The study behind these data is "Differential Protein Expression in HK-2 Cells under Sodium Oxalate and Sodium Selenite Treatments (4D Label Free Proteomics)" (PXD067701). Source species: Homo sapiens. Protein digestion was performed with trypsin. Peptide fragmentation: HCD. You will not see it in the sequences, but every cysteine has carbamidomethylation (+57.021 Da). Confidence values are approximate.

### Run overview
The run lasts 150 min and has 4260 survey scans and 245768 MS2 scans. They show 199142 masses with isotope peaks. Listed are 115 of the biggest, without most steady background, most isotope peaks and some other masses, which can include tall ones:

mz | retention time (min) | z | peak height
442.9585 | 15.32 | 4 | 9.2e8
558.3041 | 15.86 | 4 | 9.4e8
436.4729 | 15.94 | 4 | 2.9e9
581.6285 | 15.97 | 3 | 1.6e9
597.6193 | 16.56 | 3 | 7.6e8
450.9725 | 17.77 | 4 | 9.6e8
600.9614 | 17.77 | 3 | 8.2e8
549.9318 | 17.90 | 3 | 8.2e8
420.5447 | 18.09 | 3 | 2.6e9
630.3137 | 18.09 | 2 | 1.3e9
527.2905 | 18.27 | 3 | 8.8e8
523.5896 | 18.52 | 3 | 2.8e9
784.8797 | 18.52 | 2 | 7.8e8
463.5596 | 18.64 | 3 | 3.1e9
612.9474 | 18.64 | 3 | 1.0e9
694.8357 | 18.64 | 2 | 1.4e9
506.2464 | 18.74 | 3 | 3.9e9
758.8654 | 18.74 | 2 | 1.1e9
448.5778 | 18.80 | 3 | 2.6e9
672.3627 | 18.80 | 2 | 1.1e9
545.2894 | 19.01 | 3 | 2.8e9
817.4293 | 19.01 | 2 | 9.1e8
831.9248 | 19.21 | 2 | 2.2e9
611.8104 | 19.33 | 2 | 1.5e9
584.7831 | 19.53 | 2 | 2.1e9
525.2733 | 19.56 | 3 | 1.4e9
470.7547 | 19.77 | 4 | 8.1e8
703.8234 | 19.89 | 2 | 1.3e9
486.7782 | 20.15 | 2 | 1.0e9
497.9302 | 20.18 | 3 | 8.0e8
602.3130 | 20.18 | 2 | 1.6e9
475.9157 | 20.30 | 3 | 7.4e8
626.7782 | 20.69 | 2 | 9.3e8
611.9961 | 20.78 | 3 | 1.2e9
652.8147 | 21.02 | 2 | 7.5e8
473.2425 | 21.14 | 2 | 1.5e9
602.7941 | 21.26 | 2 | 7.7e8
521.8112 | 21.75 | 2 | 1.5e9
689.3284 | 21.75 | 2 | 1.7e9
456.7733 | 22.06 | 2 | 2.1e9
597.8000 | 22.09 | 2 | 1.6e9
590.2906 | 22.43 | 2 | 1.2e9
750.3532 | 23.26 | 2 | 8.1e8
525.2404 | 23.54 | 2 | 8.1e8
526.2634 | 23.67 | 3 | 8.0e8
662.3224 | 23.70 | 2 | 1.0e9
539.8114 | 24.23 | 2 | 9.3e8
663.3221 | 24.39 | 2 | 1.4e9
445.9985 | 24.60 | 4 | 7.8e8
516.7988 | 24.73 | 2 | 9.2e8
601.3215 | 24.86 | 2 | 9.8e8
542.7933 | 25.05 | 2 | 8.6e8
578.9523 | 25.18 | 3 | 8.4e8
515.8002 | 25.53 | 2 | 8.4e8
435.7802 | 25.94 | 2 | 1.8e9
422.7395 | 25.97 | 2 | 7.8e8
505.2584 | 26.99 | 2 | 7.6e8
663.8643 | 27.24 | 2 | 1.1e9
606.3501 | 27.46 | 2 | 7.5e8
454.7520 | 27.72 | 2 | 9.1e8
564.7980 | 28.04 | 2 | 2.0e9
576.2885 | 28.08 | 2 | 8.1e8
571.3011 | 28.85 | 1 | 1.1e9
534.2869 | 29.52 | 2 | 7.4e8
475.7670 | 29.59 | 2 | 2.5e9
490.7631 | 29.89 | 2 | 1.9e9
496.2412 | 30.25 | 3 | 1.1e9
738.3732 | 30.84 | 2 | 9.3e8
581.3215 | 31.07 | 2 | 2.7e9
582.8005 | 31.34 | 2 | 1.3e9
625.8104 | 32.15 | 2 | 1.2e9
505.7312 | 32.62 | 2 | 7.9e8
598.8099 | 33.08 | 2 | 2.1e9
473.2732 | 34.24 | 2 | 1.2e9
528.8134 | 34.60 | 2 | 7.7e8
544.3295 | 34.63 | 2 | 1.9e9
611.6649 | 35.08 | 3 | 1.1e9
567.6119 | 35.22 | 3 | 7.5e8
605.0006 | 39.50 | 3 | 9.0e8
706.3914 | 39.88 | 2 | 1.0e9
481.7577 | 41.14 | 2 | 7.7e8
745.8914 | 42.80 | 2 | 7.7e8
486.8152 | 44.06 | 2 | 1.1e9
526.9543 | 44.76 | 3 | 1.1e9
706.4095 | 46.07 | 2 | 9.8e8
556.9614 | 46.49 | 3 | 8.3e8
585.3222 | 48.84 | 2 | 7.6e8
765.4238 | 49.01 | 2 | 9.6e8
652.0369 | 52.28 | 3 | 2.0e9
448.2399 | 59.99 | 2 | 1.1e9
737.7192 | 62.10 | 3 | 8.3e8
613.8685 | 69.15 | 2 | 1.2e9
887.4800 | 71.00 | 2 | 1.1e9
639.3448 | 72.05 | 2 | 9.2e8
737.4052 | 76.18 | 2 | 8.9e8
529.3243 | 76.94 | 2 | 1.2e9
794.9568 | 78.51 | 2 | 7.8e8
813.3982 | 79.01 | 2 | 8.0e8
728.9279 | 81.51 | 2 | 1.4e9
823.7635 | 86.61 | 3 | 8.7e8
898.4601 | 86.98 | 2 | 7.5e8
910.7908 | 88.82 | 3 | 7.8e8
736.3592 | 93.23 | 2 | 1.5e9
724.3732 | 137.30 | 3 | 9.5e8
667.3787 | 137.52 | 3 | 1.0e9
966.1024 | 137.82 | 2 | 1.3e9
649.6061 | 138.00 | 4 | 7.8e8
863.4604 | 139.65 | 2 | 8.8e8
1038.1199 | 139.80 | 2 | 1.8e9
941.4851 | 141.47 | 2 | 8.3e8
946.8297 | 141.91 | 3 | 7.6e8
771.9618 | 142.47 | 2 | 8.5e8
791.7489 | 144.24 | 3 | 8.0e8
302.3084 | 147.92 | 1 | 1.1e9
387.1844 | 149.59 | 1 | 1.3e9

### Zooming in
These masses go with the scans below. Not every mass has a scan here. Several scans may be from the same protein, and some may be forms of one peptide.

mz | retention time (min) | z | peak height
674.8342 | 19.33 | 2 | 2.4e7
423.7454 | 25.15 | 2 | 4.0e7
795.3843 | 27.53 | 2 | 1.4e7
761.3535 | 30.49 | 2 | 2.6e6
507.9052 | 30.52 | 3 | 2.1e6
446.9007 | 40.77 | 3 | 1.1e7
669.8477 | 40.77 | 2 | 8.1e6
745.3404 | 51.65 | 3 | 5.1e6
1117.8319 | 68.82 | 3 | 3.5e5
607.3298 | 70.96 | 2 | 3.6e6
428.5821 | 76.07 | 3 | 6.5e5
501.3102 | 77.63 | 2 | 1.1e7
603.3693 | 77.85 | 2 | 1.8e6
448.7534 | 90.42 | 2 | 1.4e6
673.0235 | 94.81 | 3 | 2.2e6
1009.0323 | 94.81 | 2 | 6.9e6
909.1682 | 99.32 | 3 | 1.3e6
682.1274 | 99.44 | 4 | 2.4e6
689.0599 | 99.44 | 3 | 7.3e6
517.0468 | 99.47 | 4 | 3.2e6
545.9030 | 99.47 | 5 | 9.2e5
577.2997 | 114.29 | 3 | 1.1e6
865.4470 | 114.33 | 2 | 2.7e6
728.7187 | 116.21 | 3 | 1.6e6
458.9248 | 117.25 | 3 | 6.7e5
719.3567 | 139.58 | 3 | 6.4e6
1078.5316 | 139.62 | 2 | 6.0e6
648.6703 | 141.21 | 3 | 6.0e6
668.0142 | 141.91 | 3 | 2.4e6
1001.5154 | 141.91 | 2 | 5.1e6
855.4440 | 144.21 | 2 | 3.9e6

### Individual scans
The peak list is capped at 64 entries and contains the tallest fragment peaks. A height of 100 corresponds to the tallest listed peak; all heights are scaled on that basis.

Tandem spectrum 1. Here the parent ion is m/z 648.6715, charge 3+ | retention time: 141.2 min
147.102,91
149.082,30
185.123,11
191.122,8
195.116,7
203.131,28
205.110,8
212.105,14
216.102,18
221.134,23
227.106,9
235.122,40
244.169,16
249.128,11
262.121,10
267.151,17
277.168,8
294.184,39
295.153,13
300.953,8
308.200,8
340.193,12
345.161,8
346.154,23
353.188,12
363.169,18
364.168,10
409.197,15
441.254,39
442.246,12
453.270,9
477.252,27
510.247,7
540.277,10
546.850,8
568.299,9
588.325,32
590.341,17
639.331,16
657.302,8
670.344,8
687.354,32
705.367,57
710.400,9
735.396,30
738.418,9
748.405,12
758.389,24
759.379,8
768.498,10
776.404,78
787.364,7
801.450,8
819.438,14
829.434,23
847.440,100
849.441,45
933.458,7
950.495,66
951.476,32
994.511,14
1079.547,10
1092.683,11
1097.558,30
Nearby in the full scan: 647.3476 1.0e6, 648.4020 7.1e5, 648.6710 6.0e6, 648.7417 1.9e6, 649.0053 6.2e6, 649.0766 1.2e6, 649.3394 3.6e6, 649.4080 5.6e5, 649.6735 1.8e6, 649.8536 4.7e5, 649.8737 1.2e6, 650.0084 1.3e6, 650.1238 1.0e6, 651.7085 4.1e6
Matches:
1. HPELIDAAFTNFFFFK [firm]
Ions assigned: 216.10 = int. TN | 221.13 = y3^2 | 227.11 = int. PE | 235.12 = b2 | 249.13 = int. FT | 262.12 = int. NF | 294.18 = y2 | 340.19 = int. PEL | 345.16 = int. FTN-H2O | 346.15 = b3-H2O | 353.19 = b6^2 | 363.17 = int. FTN | 364.17 = b3 | 441.25 = y3 | 477.25 = b4 | 540.28 = y8-H2O^2 | 588.33 = y4 | 590.34 = b5 | 687.35 = b6-H2O | 705.37 = b6 | 735.40 = y5 | 748.41 = a7 | 758.39 = b7-H2O | 776.40 = b7 | 829.43 = b8-H2O | 847.44 = b8 | 849.44 = y6 | 933.46 = y7-NH3 | 950.50 = y7 | 994.51 = b9 | 1079.55 = y8-H2O | 1097.56 = y8

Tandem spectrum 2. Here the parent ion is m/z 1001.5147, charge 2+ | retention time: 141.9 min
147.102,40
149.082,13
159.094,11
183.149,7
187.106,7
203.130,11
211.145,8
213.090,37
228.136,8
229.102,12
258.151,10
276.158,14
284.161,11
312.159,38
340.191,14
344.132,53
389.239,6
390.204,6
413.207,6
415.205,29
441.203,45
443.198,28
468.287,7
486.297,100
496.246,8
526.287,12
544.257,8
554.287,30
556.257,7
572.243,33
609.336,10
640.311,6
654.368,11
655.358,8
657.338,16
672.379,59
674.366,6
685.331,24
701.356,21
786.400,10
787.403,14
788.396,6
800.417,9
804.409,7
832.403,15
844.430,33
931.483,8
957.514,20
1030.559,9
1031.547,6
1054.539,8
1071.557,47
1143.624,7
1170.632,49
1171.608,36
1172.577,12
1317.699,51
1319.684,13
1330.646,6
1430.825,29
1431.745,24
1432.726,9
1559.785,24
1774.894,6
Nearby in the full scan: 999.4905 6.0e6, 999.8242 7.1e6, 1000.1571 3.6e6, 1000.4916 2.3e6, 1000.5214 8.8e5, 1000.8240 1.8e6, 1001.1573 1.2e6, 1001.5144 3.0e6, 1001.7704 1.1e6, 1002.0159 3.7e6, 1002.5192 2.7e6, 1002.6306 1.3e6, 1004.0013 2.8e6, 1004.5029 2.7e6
Matches:
1. MPDVELFVNLGDWPLEK [firm]
Ions assigned: 159.09 = imm. W | 211.15 = int. PL | 213.09 = int. PD | 228.14 = int. NL | 229.10 = b2 | 258.15 = y2-H2O | 276.16 = y2 | 312.16 = int. PDV | 340.19 = int. PLE | 344.13 = b3 | 389.24 = y3 | 390.20 = int. ELF | 415.21 = a4 | 441.20 = int. PDVE | 443.20 = b4 | 468.29 = y4-H2O | 486.30 = y4 | 554.29 = int. PDVEL | 572.24 = b5 | 654.37 = y5-H2O | 655.36 = y5-NH3 | 657.34 = a6 | 672.38 = y5 | 685.33 = b6 | 701.36 = int. PDVELF | 787.40 = y6 | 804.41 = a7 | 832.40 = b7 | 844.43 = y7 | 957.51 = y8 | 1054.54 = y9-NH3 | 1071.56 = y9 | 1170.63 = y10 | 1317.70 = y11 | 1330.65 = b12

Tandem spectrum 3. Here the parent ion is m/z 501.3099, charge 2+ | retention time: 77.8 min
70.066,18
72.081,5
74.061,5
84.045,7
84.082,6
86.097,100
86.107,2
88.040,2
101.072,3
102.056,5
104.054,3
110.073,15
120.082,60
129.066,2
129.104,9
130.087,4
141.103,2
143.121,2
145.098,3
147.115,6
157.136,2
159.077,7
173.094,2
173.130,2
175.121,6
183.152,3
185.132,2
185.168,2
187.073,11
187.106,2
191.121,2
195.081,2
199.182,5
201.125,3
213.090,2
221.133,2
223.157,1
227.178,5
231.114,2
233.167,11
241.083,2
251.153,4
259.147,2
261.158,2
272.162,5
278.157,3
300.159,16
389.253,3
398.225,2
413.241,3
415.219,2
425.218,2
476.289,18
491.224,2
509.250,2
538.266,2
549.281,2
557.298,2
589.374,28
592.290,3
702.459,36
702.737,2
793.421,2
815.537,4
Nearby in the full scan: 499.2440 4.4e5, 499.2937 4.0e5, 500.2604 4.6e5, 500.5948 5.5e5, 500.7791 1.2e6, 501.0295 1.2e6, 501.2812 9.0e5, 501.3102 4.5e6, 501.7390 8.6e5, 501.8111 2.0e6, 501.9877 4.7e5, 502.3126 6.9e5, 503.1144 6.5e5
Matches:
1. DAILLSLTR [firm]
Ions assigned: 74.06 = imm. T | 86.10 = imm. L/I | 88.04 = a1 | 157.14 = int. AI-CO | 159.08 = a2 | 173.13 = int. LS-CO | 175.12 = y1 | 185.13 = int. AI | 187.07 = b2 | 199.18 = int. IL-CO | 201.13 = int. LS | 227.18 = int. IL | 259.15 = y2-NH3 | 272.16 = a3 | 300.16 = b3 | 389.25 = y3 | 413.24 = b4 | 476.29 = y4 | 589.37 = y5 | 702.46 = y6 | 815.54 = y7

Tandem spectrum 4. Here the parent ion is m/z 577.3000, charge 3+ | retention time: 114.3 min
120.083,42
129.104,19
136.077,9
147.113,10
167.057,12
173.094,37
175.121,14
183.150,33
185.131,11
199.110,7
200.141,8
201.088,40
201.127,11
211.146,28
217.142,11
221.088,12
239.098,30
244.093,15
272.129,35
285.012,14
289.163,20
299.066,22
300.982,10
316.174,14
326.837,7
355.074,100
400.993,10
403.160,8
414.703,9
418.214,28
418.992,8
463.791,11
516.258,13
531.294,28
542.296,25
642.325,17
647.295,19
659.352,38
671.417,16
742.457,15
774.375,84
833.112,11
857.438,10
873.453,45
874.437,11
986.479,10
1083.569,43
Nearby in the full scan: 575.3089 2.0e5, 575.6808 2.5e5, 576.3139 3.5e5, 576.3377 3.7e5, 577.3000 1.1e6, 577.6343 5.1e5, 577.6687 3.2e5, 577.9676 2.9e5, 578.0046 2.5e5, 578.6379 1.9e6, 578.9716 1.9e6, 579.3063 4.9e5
Matches:
1. AEALMMPLVDQLENR [firm]
Ions assigned: 173.09 = a2 | 175.12 = y1 | 183.15 = int. PL-CO | 185.13 = int. AL | 201.09 = b2 | 211.15 = int. PL | 244.09 = int. DQ | 272.13 = b3 | 289.16 = y2 | 316.17 = int. ALM | 418.21 = y3 | 516.26 = b5 | 531.29 = y4 | 542.30 = y9^2 | 642.33 = y5-NH3 | 647.30 = b6 | 659.35 = y5 | 774.38 = y6 | 857.44 = b8 | 873.45 = y7 | 1083.57 = y9

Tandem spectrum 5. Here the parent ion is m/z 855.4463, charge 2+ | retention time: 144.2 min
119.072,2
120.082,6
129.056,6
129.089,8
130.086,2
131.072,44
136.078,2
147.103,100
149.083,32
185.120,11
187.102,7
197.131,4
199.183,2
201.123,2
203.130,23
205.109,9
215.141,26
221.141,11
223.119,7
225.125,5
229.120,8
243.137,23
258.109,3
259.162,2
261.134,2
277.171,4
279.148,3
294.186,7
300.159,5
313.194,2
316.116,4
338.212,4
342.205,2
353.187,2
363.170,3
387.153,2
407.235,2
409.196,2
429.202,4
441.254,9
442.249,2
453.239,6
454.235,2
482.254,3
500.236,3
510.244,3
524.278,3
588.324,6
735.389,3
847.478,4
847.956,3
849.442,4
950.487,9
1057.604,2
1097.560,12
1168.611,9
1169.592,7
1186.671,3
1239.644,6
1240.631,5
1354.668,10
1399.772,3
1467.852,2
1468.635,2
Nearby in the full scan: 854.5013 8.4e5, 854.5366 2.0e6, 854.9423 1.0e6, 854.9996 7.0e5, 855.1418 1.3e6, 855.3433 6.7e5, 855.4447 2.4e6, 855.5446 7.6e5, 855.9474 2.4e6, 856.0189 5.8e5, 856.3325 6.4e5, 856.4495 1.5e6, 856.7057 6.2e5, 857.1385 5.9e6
Compared with scan 1, the neutral mass is about 234.11 Da lighter. The peaks in common include scan 1's y2, y3, y4, y5, y6, y7 and y8. Moved by the same mass: scan 1's b4 to 243.14 (b2 here).
Matches:
1. ELIDAAFTNFFFFK [firm]
Ions assigned: 120.08 = imm. F | 130.09 = y1-NH3 | 215.14 = a2 | 225.13 = b2-H2O | 243.14 = b2 | 258.11 = int. DAA | 294.19 = y2 | 300.16 = int. IDA | 338.21 = b3-H2O | 342.21 = int. LID | 363.17 = int. FTN | 441.25 = y3 | 453.24 = b4-H2O | 510.24 = int. FTNF | 524.28 = b5-H2O | 588.32 = y4 | 735.39 = y5 | 849.44 = y6 | 950.49 = y7 | 1097.56 = y8 | 1168.61 = y9 | 1239.64 = y10 | 1354.67 = y11

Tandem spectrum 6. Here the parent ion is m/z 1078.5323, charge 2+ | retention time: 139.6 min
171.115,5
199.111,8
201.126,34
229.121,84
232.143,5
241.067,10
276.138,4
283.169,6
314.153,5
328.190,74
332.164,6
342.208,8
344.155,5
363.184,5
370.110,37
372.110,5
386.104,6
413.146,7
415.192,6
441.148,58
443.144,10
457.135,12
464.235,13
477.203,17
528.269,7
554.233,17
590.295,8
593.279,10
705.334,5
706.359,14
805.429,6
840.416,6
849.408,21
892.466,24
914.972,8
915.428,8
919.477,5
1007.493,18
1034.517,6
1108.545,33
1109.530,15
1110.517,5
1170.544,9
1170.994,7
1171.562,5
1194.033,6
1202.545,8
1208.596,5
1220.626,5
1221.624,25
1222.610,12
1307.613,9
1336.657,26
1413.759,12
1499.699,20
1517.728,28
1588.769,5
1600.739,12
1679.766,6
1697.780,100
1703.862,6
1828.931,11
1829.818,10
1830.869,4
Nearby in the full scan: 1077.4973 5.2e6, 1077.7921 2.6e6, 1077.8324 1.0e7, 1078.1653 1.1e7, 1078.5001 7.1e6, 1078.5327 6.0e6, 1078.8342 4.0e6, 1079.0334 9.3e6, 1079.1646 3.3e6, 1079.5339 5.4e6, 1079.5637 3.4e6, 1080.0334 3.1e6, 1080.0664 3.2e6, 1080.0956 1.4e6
Matches:
1. DIVMPTYDLTDSVLETMGR [firm]
Ions assigned: 171.12 = int. PT-CO | 199.11 = int. PT | 201.13 = a2 | 229.12 = b2 | 232.14 = y2 | 328.19 = b3 | 342.21 = int. VLE | 363.18 = y3 | 464.24 = y4 | 477.20 = int. PTYD | 593.28 = y5 | 706.36 = y6 | 805.43 = y7 | 840.42 = y15-H2O^2 | 849.41 = y15^2 | 892.47 = y8 | 1007.49 = y9 | 1108.55 = y10 | 1221.62 = y11 | 1336.66 = y12 | 1499.70 = y13 | 1600.74 = y14

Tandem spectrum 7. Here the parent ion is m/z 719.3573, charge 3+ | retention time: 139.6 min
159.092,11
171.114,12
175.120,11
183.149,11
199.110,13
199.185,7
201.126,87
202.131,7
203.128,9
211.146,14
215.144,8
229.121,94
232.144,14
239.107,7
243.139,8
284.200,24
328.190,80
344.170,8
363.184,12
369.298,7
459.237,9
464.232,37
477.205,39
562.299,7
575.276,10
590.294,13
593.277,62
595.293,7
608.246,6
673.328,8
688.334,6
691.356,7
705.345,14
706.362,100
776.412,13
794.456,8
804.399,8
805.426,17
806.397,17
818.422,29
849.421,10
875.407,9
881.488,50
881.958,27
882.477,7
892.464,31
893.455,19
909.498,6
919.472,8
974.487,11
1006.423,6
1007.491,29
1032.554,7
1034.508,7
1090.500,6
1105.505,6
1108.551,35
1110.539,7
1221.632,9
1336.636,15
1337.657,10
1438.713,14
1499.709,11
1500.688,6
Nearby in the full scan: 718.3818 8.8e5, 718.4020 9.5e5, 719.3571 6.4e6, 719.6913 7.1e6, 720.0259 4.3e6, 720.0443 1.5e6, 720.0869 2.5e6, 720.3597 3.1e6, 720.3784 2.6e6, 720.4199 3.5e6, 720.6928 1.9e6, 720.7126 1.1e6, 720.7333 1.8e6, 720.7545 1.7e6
Same neutral mass as scan 6, at another charge and at about the same time. The peaks in common include that scan's y6, y7, y8, y9, y10, y11, y13 and y15^2.
Matches:
1. DIVMPTYDLTDSVLETMGR [firm]
Ions assigned: 171.11 = int. PT-CO | 175.12 = y1 | 199.11 = int. PT | 201.13 = a2 | 202.13 = a2 M+1 | 229.12 = b2 | 232.14 = y2 | 328.19 = b3 | 363.18 = y3 | 464.23 = y4 | 477.21 = int. PTYD | 593.28 = y5 | 706.36 = y6 | 805.43 = y7 | 849.42 = y15^2 | 892.46 = y8 | 1007.49 = y9 | 1108.55 = y10 | 1221.63 = y11 | 1499.71 = y13

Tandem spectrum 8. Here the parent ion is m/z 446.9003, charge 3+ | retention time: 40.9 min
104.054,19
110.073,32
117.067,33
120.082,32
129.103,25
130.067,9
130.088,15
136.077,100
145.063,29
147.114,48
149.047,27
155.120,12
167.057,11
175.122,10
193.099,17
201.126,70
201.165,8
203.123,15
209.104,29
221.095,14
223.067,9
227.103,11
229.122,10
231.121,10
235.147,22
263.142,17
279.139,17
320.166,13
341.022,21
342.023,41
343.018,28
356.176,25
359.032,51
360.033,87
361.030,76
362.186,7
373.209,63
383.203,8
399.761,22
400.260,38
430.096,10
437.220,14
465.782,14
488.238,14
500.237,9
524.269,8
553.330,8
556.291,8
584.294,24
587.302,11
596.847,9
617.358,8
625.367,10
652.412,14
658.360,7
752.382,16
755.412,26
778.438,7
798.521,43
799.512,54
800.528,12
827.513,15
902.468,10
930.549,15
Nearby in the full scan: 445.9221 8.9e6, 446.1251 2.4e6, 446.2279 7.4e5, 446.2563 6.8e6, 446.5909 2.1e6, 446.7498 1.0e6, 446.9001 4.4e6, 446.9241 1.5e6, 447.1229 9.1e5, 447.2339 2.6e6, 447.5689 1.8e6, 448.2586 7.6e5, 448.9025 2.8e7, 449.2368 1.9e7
Matches:
1. DLAHFPAVDPEK [firm]
Ions assigned: 110.07 = imm. H | 120.08 = imm. F | 129.10 = y1-H2O | 130.07 = y2-NH3^2 | 130.09 = y1-NH3 | 147.11 = y1 | 201.13 = a2 | 229.12 = b2 | 356.18 = y3-NH3 | 373.21 = y3 | 437.22 = b4 | 488.24 = y4 | 556.29 = a5 | 584.29 = b5 | 587.30 = y5 | 658.36 = y6 | 752.38 = b7 | 755.41 = y7 | 902.47 = y8

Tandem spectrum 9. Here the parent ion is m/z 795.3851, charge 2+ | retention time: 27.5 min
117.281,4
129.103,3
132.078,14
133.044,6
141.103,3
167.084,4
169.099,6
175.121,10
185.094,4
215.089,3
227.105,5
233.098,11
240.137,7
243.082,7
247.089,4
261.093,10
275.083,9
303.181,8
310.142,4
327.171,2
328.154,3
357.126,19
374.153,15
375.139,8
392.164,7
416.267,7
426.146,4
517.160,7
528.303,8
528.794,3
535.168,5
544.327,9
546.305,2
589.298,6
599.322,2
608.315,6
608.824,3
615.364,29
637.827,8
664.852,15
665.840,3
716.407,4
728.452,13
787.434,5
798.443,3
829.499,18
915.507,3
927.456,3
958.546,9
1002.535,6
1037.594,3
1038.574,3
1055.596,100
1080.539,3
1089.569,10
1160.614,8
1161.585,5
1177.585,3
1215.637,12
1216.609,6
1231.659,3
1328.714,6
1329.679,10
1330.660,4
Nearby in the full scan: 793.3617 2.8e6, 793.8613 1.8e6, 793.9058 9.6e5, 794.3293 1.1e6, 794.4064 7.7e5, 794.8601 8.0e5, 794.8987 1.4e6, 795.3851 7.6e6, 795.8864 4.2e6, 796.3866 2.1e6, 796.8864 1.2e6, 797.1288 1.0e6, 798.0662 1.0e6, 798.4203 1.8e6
Matches:
1. EMNCPETIAQIQR [firm]
Ions assigned: 133.04 = imm. C(cam) | 175.12 = y1 | 227.11 = int. PE | 233.10 = a2 | 243.08 = b2-H2O | 247.09 = int. NC-CO | 261.09 = b2 | 275.08 = int. NC | 303.18 = y2 | 310.14 = int. PET-H2O | 328.15 = int. PET | 357.13 = b3-H2O | 375.14 = b3 | 416.27 = y3 | 517.16 = b4-H2O | 528.30 = y9^2 | 535.17 = b4 | 544.33 = y4 | 608.32 = y10^2 | 615.36 = y5 | 728.45 = y6 | 829.50 = y7 | 958.55 = y8 | 1037.59 = y9-H2O | 1038.57 = y9-NH3 | 1055.60 = y9 | 1215.64 = y10 | 1329.68 = y11

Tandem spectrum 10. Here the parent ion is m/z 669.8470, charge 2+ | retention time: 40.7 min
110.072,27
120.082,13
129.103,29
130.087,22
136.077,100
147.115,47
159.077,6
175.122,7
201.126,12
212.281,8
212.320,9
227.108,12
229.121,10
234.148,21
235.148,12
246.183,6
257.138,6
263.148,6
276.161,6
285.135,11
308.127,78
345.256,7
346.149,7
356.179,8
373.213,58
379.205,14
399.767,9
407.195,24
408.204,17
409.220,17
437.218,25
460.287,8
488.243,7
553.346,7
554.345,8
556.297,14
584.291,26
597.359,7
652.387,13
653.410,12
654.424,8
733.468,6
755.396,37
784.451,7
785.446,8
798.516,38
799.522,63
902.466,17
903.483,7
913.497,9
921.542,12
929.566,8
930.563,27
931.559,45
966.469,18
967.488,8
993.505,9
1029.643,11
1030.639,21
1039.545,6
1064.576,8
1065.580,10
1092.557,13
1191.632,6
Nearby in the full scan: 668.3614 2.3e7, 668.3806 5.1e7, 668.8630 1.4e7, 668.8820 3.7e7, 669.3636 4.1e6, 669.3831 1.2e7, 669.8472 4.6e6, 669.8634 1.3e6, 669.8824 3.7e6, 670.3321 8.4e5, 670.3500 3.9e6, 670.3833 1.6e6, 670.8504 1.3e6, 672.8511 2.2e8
Same neutral mass as scan 8, at another charge and at about the same time. The peaks in common include scan 8's b2, b4, b5, y1, y3, y4, y7 and y8.
Matches:
1. DLAHFPAVDPEK [firm]
Ions assigned: 110.07 = imm. H | 120.08 = imm. F | 129.10 = y1-H2O | 130.09 = y1-NH3 | 147.12 = y1 | 201.13 = a2 | 229.12 = b2 | 276.16 = y2 | 356.18 = y3-NH3 | 373.21 = y3 | 437.22 = b4 | 488.24 = y4 | 556.30 = a5 | 584.29 = b5 | 755.40 = y7 | 902.47 = y8 | 966.47 = b9 | 1039.55 = y9 | 1092.56 = y10-H2O

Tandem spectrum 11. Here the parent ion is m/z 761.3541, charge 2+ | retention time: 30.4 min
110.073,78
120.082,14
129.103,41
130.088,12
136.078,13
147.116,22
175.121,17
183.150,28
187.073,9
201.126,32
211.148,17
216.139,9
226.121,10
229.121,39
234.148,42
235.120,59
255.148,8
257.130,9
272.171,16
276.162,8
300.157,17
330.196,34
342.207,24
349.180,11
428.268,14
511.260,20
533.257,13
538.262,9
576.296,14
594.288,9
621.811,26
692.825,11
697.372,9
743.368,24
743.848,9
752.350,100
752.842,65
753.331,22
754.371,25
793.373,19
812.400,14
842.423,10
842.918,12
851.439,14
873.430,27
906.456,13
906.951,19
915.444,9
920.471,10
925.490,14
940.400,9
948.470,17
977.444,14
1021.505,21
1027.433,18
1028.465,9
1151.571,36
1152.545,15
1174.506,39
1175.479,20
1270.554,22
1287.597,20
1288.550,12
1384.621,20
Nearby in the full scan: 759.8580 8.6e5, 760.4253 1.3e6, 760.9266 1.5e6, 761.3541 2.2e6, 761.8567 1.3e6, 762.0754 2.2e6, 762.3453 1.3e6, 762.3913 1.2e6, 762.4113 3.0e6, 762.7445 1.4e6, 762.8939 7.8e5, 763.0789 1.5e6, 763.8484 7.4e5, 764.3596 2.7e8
Matches:
1. HPIFSWCGSTDSK [firm]
Ions assigned: 110.07 = imm. H | 120.08 = imm. F | 129.10 = y1-H2O | 130.09 = y1-NH3 | 147.12 = y1 | 216.14 = y2-H2O | 234.15 = y2 | 235.12 = b2 | 330.20 = b3-H2O | 349.18 = y3 | 594.29 = y6 | 692.83 = y12^2 | 752.35 = p-H2O^2 | 752.84 = p-NH3^2 | 940.40 = y8 | 1027.43 = y9 | 1174.51 = y10 | 1270.55 = b11-H2O | 1287.60 = y11 | 1288.55 = b11 | 1384.62 = y12

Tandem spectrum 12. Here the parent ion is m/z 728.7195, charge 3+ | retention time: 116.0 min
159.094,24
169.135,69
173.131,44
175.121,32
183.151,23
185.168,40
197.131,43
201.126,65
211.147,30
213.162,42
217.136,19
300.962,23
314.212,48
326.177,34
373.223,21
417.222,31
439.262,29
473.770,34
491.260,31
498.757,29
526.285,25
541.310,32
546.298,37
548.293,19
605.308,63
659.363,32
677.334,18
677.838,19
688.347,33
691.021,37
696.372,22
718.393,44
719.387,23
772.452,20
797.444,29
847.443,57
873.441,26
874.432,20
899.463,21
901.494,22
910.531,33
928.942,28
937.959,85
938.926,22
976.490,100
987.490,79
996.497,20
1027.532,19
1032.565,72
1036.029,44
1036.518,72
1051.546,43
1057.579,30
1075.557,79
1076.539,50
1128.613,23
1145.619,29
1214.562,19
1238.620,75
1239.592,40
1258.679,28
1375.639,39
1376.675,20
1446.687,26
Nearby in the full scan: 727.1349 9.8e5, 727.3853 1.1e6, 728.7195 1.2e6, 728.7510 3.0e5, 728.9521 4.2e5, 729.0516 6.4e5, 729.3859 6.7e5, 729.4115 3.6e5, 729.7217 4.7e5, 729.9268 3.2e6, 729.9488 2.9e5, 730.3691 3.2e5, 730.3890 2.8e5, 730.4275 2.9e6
Matches:
1. IPVELWAHYVEELNSTQR [firm]
Ions assigned: 159.09 = imm. W | 175.12 = y1 | 183.15 = a2 | 211.15 = b2 | 326.18 = int. PVE | 439.26 = b4 | 473.77 = b8^2 | 491.26 = y4 | 546.30 = b9-H2O^2 | 605.31 = y5 | 688.35 = y11^2 | 691.02 = y17^3 | 718.39 = y6 | 847.44 = y7 | 873.44 = y14^2 | 928.94 = y15-H2O^2 | 937.96 = y15^2 | 976.49 = y8 | 987.49 = y16^2 | 996.50 = b17-H2O^2 | 1027.53 = y17-NH3^2 | 1036.03 = y17^2 | 1075.56 = y9 | 1238.62 = y10 | 1375.64 = y11 | 1446.69 = y12

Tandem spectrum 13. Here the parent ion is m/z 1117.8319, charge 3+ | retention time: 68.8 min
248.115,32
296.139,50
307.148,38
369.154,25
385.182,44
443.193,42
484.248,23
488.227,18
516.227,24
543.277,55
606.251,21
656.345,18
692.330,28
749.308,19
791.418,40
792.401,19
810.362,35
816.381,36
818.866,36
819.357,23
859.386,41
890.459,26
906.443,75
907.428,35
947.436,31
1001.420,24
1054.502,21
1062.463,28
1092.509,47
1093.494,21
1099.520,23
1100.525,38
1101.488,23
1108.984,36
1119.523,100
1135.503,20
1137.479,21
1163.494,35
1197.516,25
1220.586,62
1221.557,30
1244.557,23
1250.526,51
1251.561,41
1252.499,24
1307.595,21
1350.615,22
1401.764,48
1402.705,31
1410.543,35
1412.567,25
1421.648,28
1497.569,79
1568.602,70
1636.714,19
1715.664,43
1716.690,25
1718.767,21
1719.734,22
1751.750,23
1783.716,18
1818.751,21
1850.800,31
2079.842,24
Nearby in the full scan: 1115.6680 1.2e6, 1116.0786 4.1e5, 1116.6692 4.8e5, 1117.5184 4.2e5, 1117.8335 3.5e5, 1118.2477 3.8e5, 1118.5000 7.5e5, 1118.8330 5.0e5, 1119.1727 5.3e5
Matches:
1. HSAPALDVDWQSNNTFASCSTDMCIHVCK [firm]
Ions assigned: 296.14 = b3 | 307.15 = y2 | 543.28 = y4 | 656.35 = y5 | 692.33 = b7 | 749.31 = y12^2 | 791.42 = b8 | 810.36 = b15-NH3^2 | 816.38 = y6 | 818.87 = b15^2 | 906.44 = b9 | 947.44 = y7 | 1062.46 = y8 | 1092.51 = b10 | 1163.49 = y9 | 1220.59 = b11 | 1250.53 = y10 | 1307.60 = b12 | 1410.54 = y11 | 1421.65 = b13 | 1497.57 = y12 | 1568.60 = y13 | 1636.71 = b15

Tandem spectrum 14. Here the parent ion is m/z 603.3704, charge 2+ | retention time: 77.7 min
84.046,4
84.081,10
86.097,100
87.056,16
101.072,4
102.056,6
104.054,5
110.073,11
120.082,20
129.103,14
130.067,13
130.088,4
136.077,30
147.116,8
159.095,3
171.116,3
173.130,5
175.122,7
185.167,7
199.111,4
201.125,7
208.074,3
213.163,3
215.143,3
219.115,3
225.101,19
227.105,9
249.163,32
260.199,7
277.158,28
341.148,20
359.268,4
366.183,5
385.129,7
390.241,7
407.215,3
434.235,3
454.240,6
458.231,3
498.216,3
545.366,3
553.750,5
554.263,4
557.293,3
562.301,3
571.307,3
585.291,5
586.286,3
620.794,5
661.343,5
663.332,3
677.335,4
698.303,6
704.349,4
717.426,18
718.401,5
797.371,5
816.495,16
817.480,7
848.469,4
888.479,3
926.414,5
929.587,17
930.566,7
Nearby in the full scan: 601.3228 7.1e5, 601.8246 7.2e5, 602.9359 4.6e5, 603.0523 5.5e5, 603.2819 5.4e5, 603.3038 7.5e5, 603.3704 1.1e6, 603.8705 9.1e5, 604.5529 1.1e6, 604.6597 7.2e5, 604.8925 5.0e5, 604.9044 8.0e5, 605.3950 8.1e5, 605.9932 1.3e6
Matches:
1. YLLVGDSVVLK [firm]
Ions assigned: 84.08 = imm. K-NH3 | 86.10 = imm. L/I | 129.10 = y1-H2O | 130.09 = y1-NH3 | 136.08 = imm. Y | 147.12 = y1 | 185.17 = int. LV-CO | 213.16 = int. LV | 249.16 = a2 | 260.20 = y2 | 277.16 = b2 | 359.27 = y3 | 390.24 = b3 | 545.37 = y5 | 661.34 = b6 | 717.43 = y7 | 816.50 = y8 | 929.59 = y9

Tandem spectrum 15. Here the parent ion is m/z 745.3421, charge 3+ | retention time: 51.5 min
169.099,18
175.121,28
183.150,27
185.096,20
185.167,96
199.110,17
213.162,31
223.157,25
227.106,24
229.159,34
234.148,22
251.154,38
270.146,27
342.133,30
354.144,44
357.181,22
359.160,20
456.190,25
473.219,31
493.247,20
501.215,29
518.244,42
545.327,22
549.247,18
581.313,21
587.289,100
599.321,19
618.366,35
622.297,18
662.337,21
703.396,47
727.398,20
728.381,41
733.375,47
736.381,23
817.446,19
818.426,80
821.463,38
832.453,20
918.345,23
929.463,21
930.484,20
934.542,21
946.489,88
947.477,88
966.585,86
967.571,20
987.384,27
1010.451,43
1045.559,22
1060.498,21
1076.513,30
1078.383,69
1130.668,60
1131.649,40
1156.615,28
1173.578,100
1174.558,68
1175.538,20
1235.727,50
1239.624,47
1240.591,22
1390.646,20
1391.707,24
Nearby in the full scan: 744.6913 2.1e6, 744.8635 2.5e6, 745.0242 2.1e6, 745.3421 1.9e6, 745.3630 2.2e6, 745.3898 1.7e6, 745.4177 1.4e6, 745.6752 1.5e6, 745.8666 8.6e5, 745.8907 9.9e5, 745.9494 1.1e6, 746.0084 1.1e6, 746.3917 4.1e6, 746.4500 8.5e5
Matches:
1. VYHENCDCPLQDSAAWLR [good]
Ions assigned: 175.12 = y1 | 545.33 = y4 | 703.40 = y6 | 818.43 = y7 | 918.35 = b7 | 929.46 = y8-NH3 | 946.49 = y8 | 1078.38 = b8 | 1156.62 = y10

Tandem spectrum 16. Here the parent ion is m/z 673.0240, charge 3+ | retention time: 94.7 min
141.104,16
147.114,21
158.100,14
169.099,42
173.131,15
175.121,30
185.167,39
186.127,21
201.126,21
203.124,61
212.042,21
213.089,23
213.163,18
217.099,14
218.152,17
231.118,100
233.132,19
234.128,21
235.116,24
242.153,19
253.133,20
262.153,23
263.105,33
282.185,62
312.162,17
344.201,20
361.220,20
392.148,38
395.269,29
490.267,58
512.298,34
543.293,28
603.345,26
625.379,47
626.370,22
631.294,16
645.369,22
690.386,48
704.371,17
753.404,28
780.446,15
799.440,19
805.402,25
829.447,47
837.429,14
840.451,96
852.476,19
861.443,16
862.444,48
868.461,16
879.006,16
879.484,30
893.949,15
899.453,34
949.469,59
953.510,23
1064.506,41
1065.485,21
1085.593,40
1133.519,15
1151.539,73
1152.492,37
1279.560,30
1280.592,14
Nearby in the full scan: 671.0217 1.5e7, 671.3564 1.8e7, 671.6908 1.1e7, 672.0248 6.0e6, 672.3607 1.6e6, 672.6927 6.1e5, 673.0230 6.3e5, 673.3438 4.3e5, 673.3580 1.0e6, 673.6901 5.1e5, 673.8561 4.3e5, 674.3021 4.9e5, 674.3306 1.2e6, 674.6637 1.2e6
Matches:
1. MVIPALIQSDSGDSIEVSR [firm]
Ions assigned: 141.10 = int. PA-CO | 169.10 = int. PA | 173.13 = int. SI-CO | 175.12 = y1 | 185.17 = int. VI-CO | 201.13 = int. SI | 203.12 = a2 | 213.16 = int. VI | 231.12 = b2 | 242.15 = int. IQ | 262.15 = y2 | 282.19 = int. IPA | 344.20 = b3 | 361.22 = y3 | 395.27 = int. IPAL | 490.27 = y4 | 512.30 = b5 | 603.35 = y5 | 625.38 = b6 | 631.29 = y12-H2O^2 | 690.39 = y6 | 805.40 = y7 | 837.43 = y16^2 | 862.44 = y8 | 893.95 = y17^2 | 949.47 = y9 | 1064.51 = y10 | 1133.52 = y11-H2O | 1151.54 = y11 | 1279.56 = y12

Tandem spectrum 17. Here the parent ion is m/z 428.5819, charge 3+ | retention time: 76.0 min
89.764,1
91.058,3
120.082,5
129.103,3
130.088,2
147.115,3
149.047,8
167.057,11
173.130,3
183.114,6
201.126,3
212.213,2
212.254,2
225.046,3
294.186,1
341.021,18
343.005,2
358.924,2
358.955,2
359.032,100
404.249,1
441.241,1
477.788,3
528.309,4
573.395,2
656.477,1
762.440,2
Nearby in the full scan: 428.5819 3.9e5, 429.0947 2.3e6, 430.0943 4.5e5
Matches:
1. EVTFRPLFFK [good]
Ions assigned: 120.08 = imm. F | 129.10 = y1-H2O | 130.09 = y1-NH3 | 147.12 = y1 | 201.13 = a2 | 294.19 = y2 | 404.25 = y6^2 | 441.24 = y3 | 477.79 = y7^2 | 528.31 = y8^2

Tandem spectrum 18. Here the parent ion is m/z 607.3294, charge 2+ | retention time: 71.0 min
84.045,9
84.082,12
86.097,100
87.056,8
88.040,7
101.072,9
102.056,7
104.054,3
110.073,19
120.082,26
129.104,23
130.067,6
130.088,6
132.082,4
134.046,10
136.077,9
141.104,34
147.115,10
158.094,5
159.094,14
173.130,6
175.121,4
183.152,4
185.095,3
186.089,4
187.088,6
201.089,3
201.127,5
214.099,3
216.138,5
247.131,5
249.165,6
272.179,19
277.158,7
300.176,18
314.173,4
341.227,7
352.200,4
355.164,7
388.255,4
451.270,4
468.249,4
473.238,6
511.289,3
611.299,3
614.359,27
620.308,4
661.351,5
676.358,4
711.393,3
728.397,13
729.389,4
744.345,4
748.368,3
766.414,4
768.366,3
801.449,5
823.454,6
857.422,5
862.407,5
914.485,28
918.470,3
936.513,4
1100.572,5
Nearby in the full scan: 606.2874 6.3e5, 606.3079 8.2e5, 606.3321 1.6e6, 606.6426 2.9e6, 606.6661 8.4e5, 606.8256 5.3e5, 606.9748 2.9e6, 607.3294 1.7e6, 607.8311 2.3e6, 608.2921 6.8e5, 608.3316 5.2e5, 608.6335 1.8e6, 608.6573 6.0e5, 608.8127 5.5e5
Matches:
1. IWWNPEQLK [firm]
Ions assigned: 84.05 = imm. E-H2O | 84.08 = imm. K-NH3 | 86.10 = imm. L/I | 87.06 = imm. N | 101.07 = imm. Q | 102.06 = imm. E | 129.10 = y1-H2O | 130.09 = y1-NH3 | 147.12 = y1 | 159.09 = imm. W | 272.18 = a2 | 300.18 = b2 | 355.16 = int. PEQ | 388.26 = y3 | 468.25 = b3-H2O | 614.36 = y5 | 728.40 = y6 | 914.49 = y7 | 1100.57 = y8

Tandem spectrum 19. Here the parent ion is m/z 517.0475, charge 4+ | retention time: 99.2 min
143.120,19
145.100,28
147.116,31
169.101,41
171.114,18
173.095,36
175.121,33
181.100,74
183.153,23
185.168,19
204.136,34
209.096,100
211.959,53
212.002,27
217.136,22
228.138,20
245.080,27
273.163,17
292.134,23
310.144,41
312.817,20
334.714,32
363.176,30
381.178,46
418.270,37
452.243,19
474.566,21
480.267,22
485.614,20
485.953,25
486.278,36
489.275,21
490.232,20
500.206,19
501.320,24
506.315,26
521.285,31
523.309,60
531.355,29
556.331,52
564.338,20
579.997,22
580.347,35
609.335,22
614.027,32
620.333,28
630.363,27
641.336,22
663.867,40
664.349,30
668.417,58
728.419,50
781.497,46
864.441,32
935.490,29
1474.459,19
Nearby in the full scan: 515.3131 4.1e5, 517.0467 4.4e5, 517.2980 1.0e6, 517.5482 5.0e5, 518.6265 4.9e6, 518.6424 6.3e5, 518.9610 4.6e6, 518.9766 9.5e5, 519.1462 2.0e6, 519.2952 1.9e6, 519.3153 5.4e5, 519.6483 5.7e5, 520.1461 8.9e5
Matches:
1. EPTAVLKDEAMVLHLTLGK [firm]
Ions assigned: 147.12 = y1 | 204.14 = y2 | 209.10 = b2-H2O | 310.14 = b3-H2O | 334.71 = y6^2 | 381.18 = b4-H2O | 418.27 = y4 | 485.61 = y13^3 | 485.95 = y13^3 M+1 | 506.32 = y9^2 | 523.31 = y14^3 | 531.36 = y5 | 556.33 = y15^3 | 580.00 = y16^3 | 663.87 = y12^2 | 668.42 = y6 | 781.50 = y7

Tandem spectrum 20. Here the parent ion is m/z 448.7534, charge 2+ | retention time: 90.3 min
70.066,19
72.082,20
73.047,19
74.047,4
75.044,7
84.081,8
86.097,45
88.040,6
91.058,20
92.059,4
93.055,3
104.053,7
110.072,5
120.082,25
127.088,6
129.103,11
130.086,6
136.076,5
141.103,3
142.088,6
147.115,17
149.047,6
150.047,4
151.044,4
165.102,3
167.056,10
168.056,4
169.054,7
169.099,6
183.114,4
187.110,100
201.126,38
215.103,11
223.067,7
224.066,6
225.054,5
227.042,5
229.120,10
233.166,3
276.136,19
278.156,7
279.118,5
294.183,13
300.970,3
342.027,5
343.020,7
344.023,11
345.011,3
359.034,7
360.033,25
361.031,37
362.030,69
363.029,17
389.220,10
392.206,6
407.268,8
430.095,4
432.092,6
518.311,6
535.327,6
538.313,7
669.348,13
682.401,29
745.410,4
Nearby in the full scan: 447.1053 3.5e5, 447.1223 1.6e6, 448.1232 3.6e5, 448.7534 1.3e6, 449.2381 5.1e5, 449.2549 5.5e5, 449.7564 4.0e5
Matches:
1. DVFQLFK [fair]
Ions assigned: 72.08 = imm. V | 84.08 = imm. K-NH3 | 86.10 = imm. L/I | 88.04 = a1 | 120.08 = imm. F | 129.10 = y1-H2O | 130.09 = y1-NH3 | 147.12 = y1 | 187.11 = a2 | 215.10 = b2 | 294.18 = y2 | 389.22 = int. FQL | 407.27 = y3 | 535.33 = y4 | 682.40 = y5

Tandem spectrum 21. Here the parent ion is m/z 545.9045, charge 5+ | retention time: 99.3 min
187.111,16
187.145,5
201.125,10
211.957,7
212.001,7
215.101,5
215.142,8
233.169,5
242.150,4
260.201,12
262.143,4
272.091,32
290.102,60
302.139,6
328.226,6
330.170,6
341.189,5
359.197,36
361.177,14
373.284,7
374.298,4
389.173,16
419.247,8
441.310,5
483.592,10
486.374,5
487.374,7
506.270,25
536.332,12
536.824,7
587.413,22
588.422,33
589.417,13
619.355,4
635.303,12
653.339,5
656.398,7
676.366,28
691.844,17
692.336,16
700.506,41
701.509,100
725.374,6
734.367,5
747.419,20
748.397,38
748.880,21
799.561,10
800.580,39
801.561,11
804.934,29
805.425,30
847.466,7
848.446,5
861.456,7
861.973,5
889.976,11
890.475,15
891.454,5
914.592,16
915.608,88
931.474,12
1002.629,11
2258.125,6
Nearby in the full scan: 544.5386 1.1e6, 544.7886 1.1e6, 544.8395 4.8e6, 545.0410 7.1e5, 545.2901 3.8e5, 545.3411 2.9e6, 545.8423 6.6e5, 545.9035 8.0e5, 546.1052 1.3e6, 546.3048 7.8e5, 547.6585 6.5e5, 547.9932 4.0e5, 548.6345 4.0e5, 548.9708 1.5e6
Matches:
1. LSEMPQTHHHALLLLGTVAGIFPDK [firm]
Ions assigned: 201.13 = b2 | 262.14 = y2 | 330.17 = b3 | 341.19 = y3-H2O | 359.20 = y3 | 506.27 = y4 | 619.36 = y5 | 635.30 = b11^2 | 676.37 = y6 | 691.84 = b12^2 | 747.42 = y7 | 748.40 = b13^2 | 804.93 = b14^2 | 861.46 = b15^2 | 889.98 = b16^2 | 890.48 = b16^2 M+1

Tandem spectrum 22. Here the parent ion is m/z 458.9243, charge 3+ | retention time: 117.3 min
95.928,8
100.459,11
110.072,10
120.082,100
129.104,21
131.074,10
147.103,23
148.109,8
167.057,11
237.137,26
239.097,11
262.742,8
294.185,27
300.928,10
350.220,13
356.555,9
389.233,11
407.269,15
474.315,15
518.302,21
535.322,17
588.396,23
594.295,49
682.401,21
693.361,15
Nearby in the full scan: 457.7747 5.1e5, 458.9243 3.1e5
Matches:
1. VHLEDVFQLFK [firm]
Ions assigned: 110.07 = imm. H | 120.08 = imm. F | 129.10 = y1-H2O | 237.14 = b2 | 294.19 = y2 | 350.22 = b3 | 407.27 = y3 | 518.30 = y4-NH3 | 535.32 = y4 | 594.30 = b5 | 682.40 = y5 | 693.36 = b6

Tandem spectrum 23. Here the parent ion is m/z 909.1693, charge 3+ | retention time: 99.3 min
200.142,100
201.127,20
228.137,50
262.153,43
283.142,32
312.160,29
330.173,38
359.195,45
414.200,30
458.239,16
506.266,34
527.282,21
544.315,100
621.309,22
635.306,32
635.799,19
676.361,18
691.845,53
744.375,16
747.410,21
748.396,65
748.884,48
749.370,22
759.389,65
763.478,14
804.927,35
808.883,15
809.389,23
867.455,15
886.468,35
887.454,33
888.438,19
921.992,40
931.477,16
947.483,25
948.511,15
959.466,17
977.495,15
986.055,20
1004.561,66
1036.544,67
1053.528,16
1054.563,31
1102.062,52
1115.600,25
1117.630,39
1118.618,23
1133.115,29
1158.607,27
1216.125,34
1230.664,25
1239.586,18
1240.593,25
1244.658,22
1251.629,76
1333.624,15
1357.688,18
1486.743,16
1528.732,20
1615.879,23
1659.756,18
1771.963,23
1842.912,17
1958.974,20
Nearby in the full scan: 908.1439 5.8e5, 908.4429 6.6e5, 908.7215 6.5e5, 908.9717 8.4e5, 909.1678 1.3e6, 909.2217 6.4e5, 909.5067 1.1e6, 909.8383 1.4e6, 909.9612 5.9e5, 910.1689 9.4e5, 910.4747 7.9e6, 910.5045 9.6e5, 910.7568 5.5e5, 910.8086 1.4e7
The same neutral mass as scan 21, in a different charge state and at about the same time. Shared peaks include that scan's b11^2, b12^2, b13^2, b14^2, y3, y4, y6 and y7.
Matches:
1. LSEMPQTHHHALLLLGTVAGIFPDK [good]
Ions assigned: 201.13 = b2 | 228.14 = int. VAG | 312.16 = b3-H2O | 330.17 = b3 | 359.20 = y3 | 506.27 = y4 | 635.31 = b11^2 | 676.36 = y6 | 691.85 = b12^2 | 747.41 = y7 | 748.40 = b13^2 | 804.93 = b14^2 | 931.48 = b17-H2O^2 | 1004.56 = y10 | 1117.63 = y11 | 1133.12 = y21^2

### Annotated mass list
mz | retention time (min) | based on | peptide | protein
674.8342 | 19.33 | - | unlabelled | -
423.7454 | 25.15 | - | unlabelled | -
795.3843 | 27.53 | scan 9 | EMNCPETIAQIQR | POGLUT2
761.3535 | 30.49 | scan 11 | HPIFSWCGSTDSK | POGLUT2
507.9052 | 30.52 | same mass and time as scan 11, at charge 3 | HPIFSWCGSTDSK | POGLUT2
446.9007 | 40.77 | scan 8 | DLAHFPAVDPEK | POGLUT2
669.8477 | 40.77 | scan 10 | DLAHFPAVDPEK | POGLUT2
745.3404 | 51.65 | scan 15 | VYHENCDCPLQDSAAWLR | POGLUT2
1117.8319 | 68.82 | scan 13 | HSAPALDVDWQSNNTFASCSTDMCIHVCK | TBL1XR1
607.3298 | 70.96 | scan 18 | IWWNPEQLK | HEATR1
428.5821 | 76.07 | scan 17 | EVTFRPLFFK | HEATR1
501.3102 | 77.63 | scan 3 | DAILLSLTR | POGLUT2
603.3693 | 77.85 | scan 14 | YLLVGDSVVLK | POGLUT2
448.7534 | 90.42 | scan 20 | DVFQLFK (uncertain) | HEATR1, if the peptide is right
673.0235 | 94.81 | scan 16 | MVIPALIQSDSGDSIEVSR | HEATR1
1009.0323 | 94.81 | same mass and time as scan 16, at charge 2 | MVIPALIQSDSGDSIEVSR | HEATR1
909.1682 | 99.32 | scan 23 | LSEMPQTHHHALLLLGTVAGIFPDK | HEATR1
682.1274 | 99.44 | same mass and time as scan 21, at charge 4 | LSEMPQTHHHALLLLGTVAGIFPDK | HEATR1
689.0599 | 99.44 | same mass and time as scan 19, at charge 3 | EPTAVLKDEAMVLHLTLGK | HEATR1
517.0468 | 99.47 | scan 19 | EPTAVLKDEAMVLHLTLGK | HEATR1
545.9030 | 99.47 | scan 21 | LSEMPQTHHHALLLLGTVAGIFPDK | HEATR1
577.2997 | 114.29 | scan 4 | AEALMMPLVDQLENR | HEATR1
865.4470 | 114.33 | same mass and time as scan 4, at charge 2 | AEALMMPLVDQLENR | HEATR1
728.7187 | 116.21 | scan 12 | IPVELWAHYVEELNSTQR | HEATR1
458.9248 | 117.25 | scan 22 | VHLEDVFQLFK | HEATR1
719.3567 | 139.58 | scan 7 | DIVMPTYDLTDSVLETMGR | POGLUT2
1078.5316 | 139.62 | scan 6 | DIVMPTYDLTDSVLETMGR | POGLUT2
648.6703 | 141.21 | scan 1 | HPELIDAAFTNFFFFK | POGLUT2
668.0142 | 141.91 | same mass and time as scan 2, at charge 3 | MPDVELFVNLGDWPLEK | POGLUT2
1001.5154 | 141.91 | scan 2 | MPDVELFVNLGDWPLEK | POGLUT2
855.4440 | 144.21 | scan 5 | ELIDAAFTNFFFFK | POGLUT2

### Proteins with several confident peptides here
- Scans 1, 2, 3, 5, 6, 7, 8, 9, 10, 11, 14 and 15: 10 peptides of Protein O-glucosyltransferase 2 (POGLUT2, Q6UW63). These scans cover residues 132-174, 215-223, 227-243, 251-282, 326-341 and 379-389 of its 502 residues.
- Scans 4, 12, 16, 17, 18, 19, 21, 22 and 23: 8 peptides of HEAT repeat-containing protein 1 (HEATR1, Q9H583). These scans cover residues 763-780, 811-819, 855-865, 1048-1066, 1294-1318, 1352-1370, 1909-1918 and 2016-2030 of its 2144 residues. Scan 20 may belong here too.